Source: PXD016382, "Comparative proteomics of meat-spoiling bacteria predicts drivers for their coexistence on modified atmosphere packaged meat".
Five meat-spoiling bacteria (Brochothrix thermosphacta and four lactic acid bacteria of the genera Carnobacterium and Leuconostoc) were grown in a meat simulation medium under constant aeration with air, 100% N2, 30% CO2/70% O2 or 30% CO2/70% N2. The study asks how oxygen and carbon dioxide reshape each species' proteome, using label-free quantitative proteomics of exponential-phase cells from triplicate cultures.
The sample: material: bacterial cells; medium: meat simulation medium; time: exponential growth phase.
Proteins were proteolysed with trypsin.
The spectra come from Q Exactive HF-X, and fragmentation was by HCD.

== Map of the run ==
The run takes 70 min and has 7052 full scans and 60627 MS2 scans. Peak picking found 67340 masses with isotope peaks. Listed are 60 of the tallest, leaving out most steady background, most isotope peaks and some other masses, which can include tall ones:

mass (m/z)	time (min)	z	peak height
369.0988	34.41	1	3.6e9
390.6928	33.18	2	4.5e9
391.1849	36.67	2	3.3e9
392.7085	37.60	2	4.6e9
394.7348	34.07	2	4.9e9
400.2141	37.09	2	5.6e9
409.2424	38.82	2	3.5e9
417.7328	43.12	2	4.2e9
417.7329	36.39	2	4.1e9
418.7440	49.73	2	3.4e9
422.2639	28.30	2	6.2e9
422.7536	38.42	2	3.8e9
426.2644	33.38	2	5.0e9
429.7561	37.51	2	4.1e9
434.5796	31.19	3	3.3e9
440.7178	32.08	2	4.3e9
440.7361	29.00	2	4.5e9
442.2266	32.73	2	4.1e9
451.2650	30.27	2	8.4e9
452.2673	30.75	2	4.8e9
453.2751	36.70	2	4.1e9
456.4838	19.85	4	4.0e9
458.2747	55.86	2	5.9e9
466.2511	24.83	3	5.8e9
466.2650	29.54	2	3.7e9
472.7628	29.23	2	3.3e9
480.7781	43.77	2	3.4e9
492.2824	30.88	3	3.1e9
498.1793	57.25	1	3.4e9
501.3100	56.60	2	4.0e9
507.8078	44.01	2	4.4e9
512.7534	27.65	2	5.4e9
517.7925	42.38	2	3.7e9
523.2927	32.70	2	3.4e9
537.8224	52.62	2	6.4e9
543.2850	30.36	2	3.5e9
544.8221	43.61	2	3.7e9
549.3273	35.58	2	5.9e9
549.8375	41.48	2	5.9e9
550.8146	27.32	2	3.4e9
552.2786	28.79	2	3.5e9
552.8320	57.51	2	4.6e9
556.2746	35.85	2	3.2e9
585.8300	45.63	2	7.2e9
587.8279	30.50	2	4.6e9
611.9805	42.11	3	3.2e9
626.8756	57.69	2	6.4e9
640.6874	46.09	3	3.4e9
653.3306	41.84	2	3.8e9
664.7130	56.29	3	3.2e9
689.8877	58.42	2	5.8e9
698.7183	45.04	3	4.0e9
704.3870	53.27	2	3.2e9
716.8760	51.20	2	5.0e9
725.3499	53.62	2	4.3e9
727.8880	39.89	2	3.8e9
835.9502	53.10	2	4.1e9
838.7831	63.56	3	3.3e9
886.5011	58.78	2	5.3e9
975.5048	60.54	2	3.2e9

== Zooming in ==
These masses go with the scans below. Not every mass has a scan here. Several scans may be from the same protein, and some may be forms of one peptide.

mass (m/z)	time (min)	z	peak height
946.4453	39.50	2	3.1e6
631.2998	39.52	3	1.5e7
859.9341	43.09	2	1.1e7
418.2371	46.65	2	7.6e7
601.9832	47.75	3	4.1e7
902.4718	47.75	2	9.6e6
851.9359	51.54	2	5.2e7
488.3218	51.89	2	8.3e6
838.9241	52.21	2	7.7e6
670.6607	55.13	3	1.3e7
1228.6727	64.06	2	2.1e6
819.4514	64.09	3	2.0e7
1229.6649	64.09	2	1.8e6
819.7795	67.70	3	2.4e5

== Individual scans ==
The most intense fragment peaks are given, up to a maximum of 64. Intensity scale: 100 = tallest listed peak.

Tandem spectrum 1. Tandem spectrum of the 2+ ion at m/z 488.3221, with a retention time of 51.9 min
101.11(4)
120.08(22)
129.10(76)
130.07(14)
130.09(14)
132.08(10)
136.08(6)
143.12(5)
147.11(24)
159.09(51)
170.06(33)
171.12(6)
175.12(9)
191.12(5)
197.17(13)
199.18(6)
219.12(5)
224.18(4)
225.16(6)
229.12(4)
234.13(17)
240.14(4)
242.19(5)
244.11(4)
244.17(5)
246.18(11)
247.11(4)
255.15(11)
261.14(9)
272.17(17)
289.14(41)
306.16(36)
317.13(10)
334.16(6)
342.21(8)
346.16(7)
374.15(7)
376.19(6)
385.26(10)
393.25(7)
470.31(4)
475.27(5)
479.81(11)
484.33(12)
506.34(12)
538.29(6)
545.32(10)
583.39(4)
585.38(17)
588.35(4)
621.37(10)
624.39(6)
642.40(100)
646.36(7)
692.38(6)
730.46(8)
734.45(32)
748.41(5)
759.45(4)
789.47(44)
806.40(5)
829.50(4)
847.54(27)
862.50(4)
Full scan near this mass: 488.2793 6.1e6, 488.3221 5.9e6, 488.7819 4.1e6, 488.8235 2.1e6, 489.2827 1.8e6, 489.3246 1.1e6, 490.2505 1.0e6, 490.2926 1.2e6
Proposed peptides: {"KLIDLFVK": "firm, 99%"}
Peak labels: a1 at 101.11; imm(F) at 120.08; y1-H2O at 129.10; y1-NH3 at 130.09; y1 at 147.11; b2-H2O at 224.18; b2-NH3 at 225.16; b2 at 242.19; y2 at 246.18; int LID at 342.21; int DLF at 376.19; y3 at 393.25; p-NH3++ at 479.81; y4 at 506.34; b5 at 583.39; y5 at 621.37; b6 at 730.46; y6 at 734.45; y7 at 847.54

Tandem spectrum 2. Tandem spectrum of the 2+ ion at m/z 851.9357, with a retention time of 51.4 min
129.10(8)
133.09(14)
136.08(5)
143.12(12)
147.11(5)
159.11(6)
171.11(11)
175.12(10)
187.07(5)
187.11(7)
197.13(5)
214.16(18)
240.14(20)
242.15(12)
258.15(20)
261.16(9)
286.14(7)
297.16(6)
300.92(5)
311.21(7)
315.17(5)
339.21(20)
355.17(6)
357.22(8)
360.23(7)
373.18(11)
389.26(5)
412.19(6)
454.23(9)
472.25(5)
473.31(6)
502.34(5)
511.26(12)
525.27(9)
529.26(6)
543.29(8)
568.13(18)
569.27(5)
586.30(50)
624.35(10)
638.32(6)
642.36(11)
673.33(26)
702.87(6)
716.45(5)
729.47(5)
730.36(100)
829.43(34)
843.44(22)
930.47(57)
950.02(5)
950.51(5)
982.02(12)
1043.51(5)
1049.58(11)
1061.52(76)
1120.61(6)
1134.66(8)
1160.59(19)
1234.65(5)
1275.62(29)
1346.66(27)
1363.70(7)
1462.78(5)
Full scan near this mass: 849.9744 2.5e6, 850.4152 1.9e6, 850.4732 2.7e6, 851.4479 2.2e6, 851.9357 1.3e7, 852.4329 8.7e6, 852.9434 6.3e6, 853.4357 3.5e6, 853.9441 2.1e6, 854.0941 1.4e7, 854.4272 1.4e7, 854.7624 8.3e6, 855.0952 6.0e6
Proposed peptides: {"GISVADVMTVGSPGQER": "firm, 99%"}
Peak labels: a2 at 143.12; int SV-CO at 159.11; b2 at 171.11; y1 at 175.12; int AD at 187.07; int SV at 187.11; b3-H2O at 240.14; b3 at 258.15; int VAD at 286.14; b4-H2O at 339.21; b4 at 357.22; int SVAD at 373.18; int PGQE at 412.19; b6-H2O at 525.27; b6 at 543.29; y5-NH3 at 569.27; y5 at 586.30; b7-H2O at 624.35; y6 at 673.33; y7 at 730.36; y8 at 829.43; y9 at 930.47; y10-H2O at 1043.51; y10 at 1061.52; y11 at 1160.59; y12 at 1275.62; y13 at 1346.66
Likely also present: QIVENAGFEGSVIVNK (2+, m/z 852.46): y1 at 147.11; b2 at 242.15; y2 at 261.16; y3 at 360.23; y4 at 473.31; y10 at 1049.58; y11 at 1120.61; y12 at 1234.65; y13 at 1363.70; y14 at 1462.78

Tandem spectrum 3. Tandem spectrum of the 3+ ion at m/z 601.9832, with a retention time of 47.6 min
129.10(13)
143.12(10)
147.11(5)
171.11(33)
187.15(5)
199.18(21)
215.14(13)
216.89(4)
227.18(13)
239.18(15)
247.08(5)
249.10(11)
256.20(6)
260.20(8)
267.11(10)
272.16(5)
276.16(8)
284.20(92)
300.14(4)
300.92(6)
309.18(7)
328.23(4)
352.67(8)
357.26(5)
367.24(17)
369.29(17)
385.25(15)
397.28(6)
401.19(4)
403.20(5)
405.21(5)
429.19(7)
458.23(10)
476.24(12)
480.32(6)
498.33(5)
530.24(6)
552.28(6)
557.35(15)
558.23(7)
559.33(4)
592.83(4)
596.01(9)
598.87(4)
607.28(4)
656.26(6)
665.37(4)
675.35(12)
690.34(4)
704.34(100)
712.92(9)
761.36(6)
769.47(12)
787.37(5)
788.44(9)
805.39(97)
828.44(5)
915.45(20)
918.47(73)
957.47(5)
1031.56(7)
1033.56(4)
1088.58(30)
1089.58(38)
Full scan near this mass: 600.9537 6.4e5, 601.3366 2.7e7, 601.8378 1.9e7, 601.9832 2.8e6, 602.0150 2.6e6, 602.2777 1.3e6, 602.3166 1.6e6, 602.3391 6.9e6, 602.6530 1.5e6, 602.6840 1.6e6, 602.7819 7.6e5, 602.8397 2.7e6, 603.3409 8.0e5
Proposed peptides: {"KGFDINITPQDEADLK": "good, 90%"}
Peak labels: y1-H2O at 129.10; y1 at 147.11; y2 at 260.20; y7-NH3++ at 401.19; y8++ at 458.23; b6 at 675.35; y6 at 690.34; b7 at 788.44; y8 at 915.45
Likely also present: IGIITPMAEEK (2+, m/z 601.34): b2 at 171.11; y2 at 276.16; b3 at 284.20; b4 at 397.28; y3 at 405.21; y4 at 476.24; b5 at 498.33; y5 at 607.28; y6 at 704.34; y7 at 805.39; y8 at 918.47; y9 at 1031.56; y10 at 1088.58

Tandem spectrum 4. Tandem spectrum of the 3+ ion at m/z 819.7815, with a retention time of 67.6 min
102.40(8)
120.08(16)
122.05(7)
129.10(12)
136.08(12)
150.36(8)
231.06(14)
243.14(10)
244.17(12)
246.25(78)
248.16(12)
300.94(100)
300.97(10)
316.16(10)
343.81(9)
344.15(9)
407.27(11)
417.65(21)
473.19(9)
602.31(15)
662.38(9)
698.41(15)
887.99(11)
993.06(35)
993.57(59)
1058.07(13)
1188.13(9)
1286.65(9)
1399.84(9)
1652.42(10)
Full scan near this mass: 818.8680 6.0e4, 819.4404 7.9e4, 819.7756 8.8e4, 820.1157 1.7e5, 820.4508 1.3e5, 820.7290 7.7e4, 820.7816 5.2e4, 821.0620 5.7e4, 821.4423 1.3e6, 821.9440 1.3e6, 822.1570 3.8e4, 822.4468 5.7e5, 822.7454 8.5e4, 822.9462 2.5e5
Proposed peptides: {"N(+0.98)DIEPIITLSHFELPYNLVTK": "good, 85%", "anything else": "speculative, 15%"}
Peak labels: imm(F) at 120.08; y1-H2O at 129.10; imm(Y) at 136.08; b2 at 231.06; y2 at 248.16; b3 at 344.15; b4 at 473.19; y15++ at 887.99; y17++ at 993.06; y17++ iso1 at 993.57

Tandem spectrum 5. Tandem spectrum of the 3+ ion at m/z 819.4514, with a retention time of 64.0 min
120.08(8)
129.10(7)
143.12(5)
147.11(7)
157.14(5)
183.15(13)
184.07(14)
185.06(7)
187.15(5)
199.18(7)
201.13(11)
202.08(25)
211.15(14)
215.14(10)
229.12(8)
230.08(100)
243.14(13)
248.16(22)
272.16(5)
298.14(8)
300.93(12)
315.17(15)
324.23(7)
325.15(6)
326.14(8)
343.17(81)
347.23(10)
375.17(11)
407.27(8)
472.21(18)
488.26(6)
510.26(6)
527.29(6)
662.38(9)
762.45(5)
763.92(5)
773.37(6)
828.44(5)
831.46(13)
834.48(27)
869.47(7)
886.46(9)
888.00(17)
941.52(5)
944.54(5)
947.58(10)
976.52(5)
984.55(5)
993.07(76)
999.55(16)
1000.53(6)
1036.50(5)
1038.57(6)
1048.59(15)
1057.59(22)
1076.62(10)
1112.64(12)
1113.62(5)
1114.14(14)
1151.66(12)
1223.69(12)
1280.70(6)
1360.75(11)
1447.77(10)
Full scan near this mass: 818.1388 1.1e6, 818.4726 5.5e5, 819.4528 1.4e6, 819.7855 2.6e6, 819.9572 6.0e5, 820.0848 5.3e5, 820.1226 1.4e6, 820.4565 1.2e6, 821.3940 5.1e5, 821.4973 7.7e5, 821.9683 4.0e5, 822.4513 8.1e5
Compared with scan 4, the neutral mass is about 0.99 Da lighter. Shared peaks include that scan's y2, y15++ and y17++. Moved by the same mass: that scan's b2 to 230.08, b3 to 343.17, b4 to 472.21.
Proposed peptides: {"NDIEPIITLSHFELPYNLVTK": "firm, 99%"}
Peak labels: imm(F) at 120.08; y1-H2O at 129.10; y1 at 147.11; int PI-CO at 183.15; int IT-CO at 187.15; int LS at 201.13; a2 at 202.08; int PI at 211.15; int IT at 215.14; int DI at 229.12; b2 at 230.08; int IE at 243.14; y2 at 248.16; a3 at 315.17; int PII at 324.23; b3-H2O at 325.15; b3-NH3 at 326.14; b3 at 343.17; y3 at 347.23; int PYN at 375.17; b4 at 472.21; int LPYN at 488.26; y14++ at 831.46; y7 at 834.48; y15++ at 888.00; y16++ at 944.54; y8 at 947.58; y17-NH3++ at 984.55; y17++ at 993.07; y18-H2O++ at 1048.59; y18++ at 1057.59; y9 at 1076.62; y19++ at 1114.14; y10 at 1223.69; y11 at 1360.75; y12 at 1447.77

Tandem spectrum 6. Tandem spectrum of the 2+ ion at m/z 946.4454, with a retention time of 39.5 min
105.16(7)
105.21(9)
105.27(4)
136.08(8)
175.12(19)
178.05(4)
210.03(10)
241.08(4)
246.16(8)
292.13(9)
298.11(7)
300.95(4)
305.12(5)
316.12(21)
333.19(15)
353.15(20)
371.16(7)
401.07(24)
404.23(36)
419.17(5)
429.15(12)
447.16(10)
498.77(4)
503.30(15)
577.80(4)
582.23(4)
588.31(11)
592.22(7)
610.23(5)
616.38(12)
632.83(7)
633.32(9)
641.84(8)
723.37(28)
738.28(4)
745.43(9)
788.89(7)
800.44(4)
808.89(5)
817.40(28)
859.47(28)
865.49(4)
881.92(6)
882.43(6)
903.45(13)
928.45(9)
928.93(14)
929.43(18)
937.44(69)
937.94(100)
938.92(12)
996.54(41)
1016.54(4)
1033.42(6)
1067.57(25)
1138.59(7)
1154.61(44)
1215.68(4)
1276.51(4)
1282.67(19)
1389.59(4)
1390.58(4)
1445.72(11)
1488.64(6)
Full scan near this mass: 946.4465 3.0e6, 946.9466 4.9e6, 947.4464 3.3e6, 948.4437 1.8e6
Proposed peptides: {"EEGMYQSAHNELVASAR": "firm, 99%"}
Peak labels: imm(Y) at 136.08; y1 at 175.12; b2-H2O at 241.08; y2 at 246.16; int YQ at 292.13; b3-H2O at 298.11; b3 at 316.12; y3 at 333.19; y4 at 404.23; a4 at 419.17; b4-H2O at 429.15; b4 at 447.16; y9++ at 498.77; y5 at 503.30; y11++ at 577.80; a5 at 582.23; b5-H2O at 592.22; b5 at 610.23; y6 at 616.38; y12-H2O++ at 632.83; y12-NH3++ at 633.32; y12++ at 641.84; y13++ at 723.37; b6 at 738.28; y7 at 745.43; y14++ at 788.89; y15-NH3++ at 808.89; y15++ at 817.40; y8 at 859.47; y16++ at 881.92; p-H2O++ at 937.44; p-NH3++ at 937.94; y9 at 996.54; b9 at 1033.42; y10 at 1067.57; y11 at 1154.61; b11 at 1276.51; y12 at 1282.67; b12 at 1389.59; b12 iso1 at 1390.58; y13 at 1445.72; b13 at 1488.64

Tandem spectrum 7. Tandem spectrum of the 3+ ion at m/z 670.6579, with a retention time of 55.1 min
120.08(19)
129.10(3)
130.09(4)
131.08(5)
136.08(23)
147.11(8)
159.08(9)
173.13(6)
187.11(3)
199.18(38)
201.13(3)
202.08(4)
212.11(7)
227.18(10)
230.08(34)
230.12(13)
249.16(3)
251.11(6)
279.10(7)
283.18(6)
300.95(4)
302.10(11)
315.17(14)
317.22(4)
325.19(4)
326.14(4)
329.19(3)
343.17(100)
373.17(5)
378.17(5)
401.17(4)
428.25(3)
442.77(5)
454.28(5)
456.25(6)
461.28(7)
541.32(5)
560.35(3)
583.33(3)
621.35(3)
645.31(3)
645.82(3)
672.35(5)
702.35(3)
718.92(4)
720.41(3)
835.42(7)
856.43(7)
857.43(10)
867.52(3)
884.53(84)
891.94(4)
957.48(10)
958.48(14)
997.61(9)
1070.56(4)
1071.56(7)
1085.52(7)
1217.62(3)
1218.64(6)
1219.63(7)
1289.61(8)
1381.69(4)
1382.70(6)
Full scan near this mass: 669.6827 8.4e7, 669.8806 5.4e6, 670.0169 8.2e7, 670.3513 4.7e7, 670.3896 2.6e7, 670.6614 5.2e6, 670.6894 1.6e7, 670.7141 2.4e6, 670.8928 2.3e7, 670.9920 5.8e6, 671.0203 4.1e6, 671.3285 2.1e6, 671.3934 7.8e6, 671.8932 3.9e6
Proposed peptides: {"AGTVDYIGFSYYMSHAVK selected as M+1": "good, 90%"}
Peak labels: imm(F) at 120.08; y1-H2O at 129.10; y1-NH3 at 130.09; imm(Y) at 136.08; y1 at 147.11; b3-H2O at 212.11; b3 at 230.12; y3 at 317.22; b4 at 329.19; y4 at 454.28; y5 at 541.32; y11++ at 645.31; y11++ iso1 at 645.82; y6 at 672.35; b7-H2O at 702.35; y7 at 835.42; y9 at 1085.52; y11 at 1289.61

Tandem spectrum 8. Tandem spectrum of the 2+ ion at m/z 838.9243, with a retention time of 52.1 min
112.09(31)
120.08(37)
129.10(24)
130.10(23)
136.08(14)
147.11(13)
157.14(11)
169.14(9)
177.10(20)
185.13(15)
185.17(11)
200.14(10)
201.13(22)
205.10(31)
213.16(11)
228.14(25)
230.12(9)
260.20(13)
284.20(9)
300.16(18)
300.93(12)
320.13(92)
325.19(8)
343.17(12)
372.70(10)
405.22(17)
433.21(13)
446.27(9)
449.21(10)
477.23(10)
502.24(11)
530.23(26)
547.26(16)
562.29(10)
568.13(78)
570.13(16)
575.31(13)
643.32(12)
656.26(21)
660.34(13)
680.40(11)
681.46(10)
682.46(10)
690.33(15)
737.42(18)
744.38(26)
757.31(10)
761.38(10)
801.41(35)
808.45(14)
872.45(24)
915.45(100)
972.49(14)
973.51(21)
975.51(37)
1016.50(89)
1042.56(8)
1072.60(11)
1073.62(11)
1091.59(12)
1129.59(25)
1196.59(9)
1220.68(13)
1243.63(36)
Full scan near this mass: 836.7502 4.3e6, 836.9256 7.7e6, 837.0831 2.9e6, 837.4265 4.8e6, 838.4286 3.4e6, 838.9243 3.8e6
Proposed peptides: {"GFDINITPQDEADLK selected as M+1": "firm, 99%"}
Peak labels: imm(F) at 120.08; y1-H2O at 129.10; y1 at 147.11; a2 at 177.10; int IN-CO at 200.14; b2 at 205.10; int IN at 228.14; y2 at 260.20; int ADL at 300.16; b3 at 320.13; int DIN at 343.17; a4 at 405.22; b4 at 433.21; y4 at 446.27; b5-NH3 at 530.23; b5 at 547.26; y5 at 575.31; b6-NH3 at 643.32; int PQDEAD at 656.26; b6 at 660.34; y6 at 690.33; b7 at 761.38; y8 at 915.45; y9 at 1016.50; y10 at 1129.59; y11 at 1243.63

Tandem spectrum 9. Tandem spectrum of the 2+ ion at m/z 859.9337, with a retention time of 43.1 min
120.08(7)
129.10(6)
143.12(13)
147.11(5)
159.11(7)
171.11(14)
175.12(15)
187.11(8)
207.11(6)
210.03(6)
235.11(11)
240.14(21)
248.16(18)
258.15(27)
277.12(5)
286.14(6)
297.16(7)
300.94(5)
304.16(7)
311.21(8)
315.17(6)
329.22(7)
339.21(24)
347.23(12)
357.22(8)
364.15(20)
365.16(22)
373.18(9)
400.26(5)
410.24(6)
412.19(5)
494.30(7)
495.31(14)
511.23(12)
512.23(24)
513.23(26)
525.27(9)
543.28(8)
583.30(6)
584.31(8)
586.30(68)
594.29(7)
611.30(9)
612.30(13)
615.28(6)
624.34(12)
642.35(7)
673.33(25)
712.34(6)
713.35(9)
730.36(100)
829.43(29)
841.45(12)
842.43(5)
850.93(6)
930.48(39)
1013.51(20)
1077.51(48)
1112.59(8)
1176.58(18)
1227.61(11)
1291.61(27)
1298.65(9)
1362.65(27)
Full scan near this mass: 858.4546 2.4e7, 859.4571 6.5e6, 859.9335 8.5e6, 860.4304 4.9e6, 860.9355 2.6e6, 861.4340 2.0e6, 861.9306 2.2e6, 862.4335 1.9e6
Against scan 2, this peptide measures about 16.00 Da heavier. Recurring here: scan 2's b4, b6, y1, y5, y6, y7, y8 and y9. Moved by the same mass: that scan's y10 to 1077.51, y11 to 1176.58, y12 to 1291.61, y13 to 1362.65.
Proposed peptides: {"GISVADVM(+15.99)TVGSPGQER": "firm, 99%"}
Peak labels: a2 at 143.12; int SV-CO at 159.11; b2 at 171.11; y1 at 175.12; int SV at 187.11; b3-H2O at 240.14; b3 at 258.15; int VAD at 286.14; y2 at 304.16; a4 at 329.22; b4-H2O at 339.21; b4 at 357.22; int SVAD at 373.18; b5-H2O at 410.24; int PGQE at 412.19; b6-H2O at 525.27; b6 at 543.28; y5 at 586.30; b7-H2O at 624.34; b7 at 642.35; y6 at 673.33; y7-H2O at 712.34; y7 at 730.36; y8 at 829.43; p-H2O++ at 850.93; y9 at 930.48; y10-CH4SO at 1013.51; y10 at 1077.51; y11-CH4SO at 1112.59; y11 at 1176.58; y12-CH4SO at 1227.61; y12 at 1291.61; y13-CH4SO at 1298.65; y13 at 1362.65

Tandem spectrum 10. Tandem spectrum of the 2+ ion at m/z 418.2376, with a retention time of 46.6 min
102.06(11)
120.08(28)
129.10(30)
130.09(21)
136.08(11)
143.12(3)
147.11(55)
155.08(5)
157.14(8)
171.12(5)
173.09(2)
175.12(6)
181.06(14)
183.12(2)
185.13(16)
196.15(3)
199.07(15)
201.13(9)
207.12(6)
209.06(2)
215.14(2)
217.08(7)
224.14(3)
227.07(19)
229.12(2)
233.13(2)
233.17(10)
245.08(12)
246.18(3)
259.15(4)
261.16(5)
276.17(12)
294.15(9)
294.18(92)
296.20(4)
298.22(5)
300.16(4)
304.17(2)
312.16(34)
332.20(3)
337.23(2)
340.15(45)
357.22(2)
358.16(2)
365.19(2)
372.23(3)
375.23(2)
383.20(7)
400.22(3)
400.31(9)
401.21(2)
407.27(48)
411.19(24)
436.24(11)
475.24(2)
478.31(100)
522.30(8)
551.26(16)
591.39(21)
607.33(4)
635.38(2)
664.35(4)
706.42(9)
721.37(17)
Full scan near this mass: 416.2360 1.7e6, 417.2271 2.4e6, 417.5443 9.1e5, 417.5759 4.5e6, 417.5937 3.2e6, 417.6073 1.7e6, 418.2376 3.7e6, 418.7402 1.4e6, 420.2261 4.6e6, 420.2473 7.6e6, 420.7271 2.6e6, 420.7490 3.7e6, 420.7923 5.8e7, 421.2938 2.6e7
Proposed peptides: {"EDIALFK": "firm, 99%"}
Peak labels: a1 at 102.06; imm(F) at 120.08; y1-H2O at 129.10; y1-NH3 at 130.09; y1 at 147.11; int IA-CO at 157.14; int IA at 185.13; a2 at 217.08; b2-H2O at 227.07; int LF-CO at 233.17; b2 at 245.08; int LF at 261.16; y2-H2O at 276.17; y2 at 294.18; y5++ at 296.20; int IAL at 298.22; int DIA at 300.16; int ALF at 332.20; b3-H2O at 340.15; b3 at 358.16; y3 at 407.27; b4-H2O at 411.19; y4 at 478.31; y5 at 591.39; y6 at 706.42

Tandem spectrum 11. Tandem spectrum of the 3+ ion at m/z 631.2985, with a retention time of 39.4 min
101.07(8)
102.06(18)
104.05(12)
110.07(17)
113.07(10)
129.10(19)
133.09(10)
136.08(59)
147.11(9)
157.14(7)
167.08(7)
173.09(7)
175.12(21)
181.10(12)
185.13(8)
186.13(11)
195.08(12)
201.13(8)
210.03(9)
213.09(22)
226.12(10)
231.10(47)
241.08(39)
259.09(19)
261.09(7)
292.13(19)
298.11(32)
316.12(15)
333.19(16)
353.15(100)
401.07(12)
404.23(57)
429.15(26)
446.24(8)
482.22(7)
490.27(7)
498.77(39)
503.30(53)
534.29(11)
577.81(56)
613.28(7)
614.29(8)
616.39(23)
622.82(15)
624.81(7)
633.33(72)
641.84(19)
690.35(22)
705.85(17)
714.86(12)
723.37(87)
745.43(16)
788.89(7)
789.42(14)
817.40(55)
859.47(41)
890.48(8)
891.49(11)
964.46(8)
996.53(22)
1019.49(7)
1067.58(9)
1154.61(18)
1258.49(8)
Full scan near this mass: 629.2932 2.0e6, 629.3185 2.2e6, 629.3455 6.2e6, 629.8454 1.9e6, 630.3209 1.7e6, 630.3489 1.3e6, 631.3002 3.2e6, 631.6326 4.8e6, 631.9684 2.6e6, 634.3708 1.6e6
Same neutral mass as scan 6, in a different charge state and at about the same time. The peaks in common include that scan's y9++, y10, y11, y11++, y12++, y13++, y14++ and y15++.
Proposed peptides: {"EEGMYQSAHNELVASAR": "firm, 99%"}
Peak labels: imm(Q) at 101.07; a1 at 102.06; imm(M) at 104.05; imm(H) at 110.07; imm(Y) at 136.08; y1 at 175.12; a2 at 231.10; b2-H2O at 241.08; b2 at 259.09; int YQ at 292.13; b3-H2O at 298.11; b3 at 316.12; y3 at 333.19; y4 at 404.23; b4-H2O at 429.15; y9++ at 498.77; y5 at 503.30; y10++ at 534.29; y11++ at 577.81; y6 at 616.39; y12-NH3++ at 633.33; y12++ at 641.84; y13-NH3++ at 714.86; y13++ at 723.37; y7 at 745.43; y14++ at 788.89; y15++ at 817.40; y8 at 859.47; y9 at 996.53; y10 at 1067.58; y11 at 1154.61; b11-H2O at 1258.49

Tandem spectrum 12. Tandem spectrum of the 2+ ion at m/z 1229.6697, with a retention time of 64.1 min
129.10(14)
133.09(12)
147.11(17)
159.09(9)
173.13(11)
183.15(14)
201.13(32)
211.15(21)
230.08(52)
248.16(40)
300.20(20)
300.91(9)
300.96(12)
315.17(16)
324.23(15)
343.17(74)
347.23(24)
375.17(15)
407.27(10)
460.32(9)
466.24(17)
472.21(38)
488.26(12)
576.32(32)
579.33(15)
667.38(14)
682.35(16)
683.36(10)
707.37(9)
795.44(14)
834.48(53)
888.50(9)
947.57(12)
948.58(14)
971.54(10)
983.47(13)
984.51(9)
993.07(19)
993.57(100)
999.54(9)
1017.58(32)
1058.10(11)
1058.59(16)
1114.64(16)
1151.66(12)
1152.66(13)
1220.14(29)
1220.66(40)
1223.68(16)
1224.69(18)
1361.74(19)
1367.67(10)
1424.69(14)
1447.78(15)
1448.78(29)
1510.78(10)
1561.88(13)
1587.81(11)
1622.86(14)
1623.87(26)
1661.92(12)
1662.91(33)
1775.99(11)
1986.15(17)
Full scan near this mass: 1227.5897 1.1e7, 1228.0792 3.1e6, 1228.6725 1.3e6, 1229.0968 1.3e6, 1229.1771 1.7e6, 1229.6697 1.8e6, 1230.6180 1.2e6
Proposed peptides: {"NDIEPIITLSHFELPYNLVTK selected as M+2": "firm, 98%"}
Peak labels: y1-H2O at 129.10; y1 at 147.11; b2 at 230.08; y2 at 248.16; a3 at 315.17; int PII at 324.23; b3 at 343.17; y3 at 347.23; int PYN at 375.17; y4 at 460.32; b4 at 472.21; int LPYN at 488.26; b6 at 682.35; b7 at 795.44; y7 at 834.48; y8 at 947.57; y8 iso1 at 948.58; y17++ at 993.07; y17++ iso1 at 993.57; y9-H2O at 1058.59; y10 at 1223.68; y10 iso1 at 1224.69; y12 at 1447.78; y12 iso1 at 1448.78; b14 at 1622.86; b14 iso1 at 1623.87; y14 at 1661.92

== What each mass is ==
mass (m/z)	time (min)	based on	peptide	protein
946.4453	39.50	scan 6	EEGMYQSAHNELVASAR	6-phospho-beta-glucosidase (A0AB35FY45)
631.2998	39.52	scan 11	EEGMYQSAHNELVASAR	6-phospho-beta-glucosidase (A0AB35FY45)
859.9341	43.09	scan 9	GISVADVM(+15.99)TVGSPGQER	6-phospho-beta-glucosidase (A0AB35FY45)
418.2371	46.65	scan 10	EDIALFK	6-phospho-beta-glucosidase (A0AB35FY45)
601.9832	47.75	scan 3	KGFDINITPQDEADLK	6-phospho-beta-glucosidase (A0AB35FY45)
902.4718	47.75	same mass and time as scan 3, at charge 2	KGFDINITPQDEADLK	6-phospho-beta-glucosidase (A0AB35FY45)
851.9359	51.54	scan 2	GISVADVMTVGSPGQER	6-phospho-beta-glucosidase (A0AB35FY45)
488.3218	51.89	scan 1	KLIDLFVK	6-phospho-beta-glucosidase (A0AB35FY45)
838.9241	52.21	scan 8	GFDINITPQDEADLK selected as M+1	6-phospho-beta-glucosidase (A0AB35FY45)
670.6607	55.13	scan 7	AGTVDYIGFSYYMSHAVK selected as M+1	6-phospho-beta-glucosidase (A0AB35FY45)
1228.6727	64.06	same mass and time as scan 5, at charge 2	NDIEPIITLSHFELPYNLVTK	6-phospho-beta-glucosidase (A0AB35FY45)
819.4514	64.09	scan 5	NDIEPIITLSHFELPYNLVTK	6-phospho-beta-glucosidase (A0AB35FY45)
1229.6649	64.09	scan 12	NDIEPIITLSHFELPYNLVTK selected as M+2	6-phospho-beta-glucosidase (A0AB35FY45)
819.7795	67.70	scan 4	N(+0.98)DIEPIITLSHFELPYNLVTK	6-phospho-beta-glucosidase (A0AB35FY45)

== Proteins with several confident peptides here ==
- Scans 1, 2, 3, 4, 5, 6, 7, 8, 9, 10, 11 and 12: 8 peptides of 6-phospho-beta-glucosidase (KII88_03065, A0AB35FY45). These scans cover residues 30-46, 72-78, 121-141, 149-156, 205-221 and 287-320 of its 478 residues.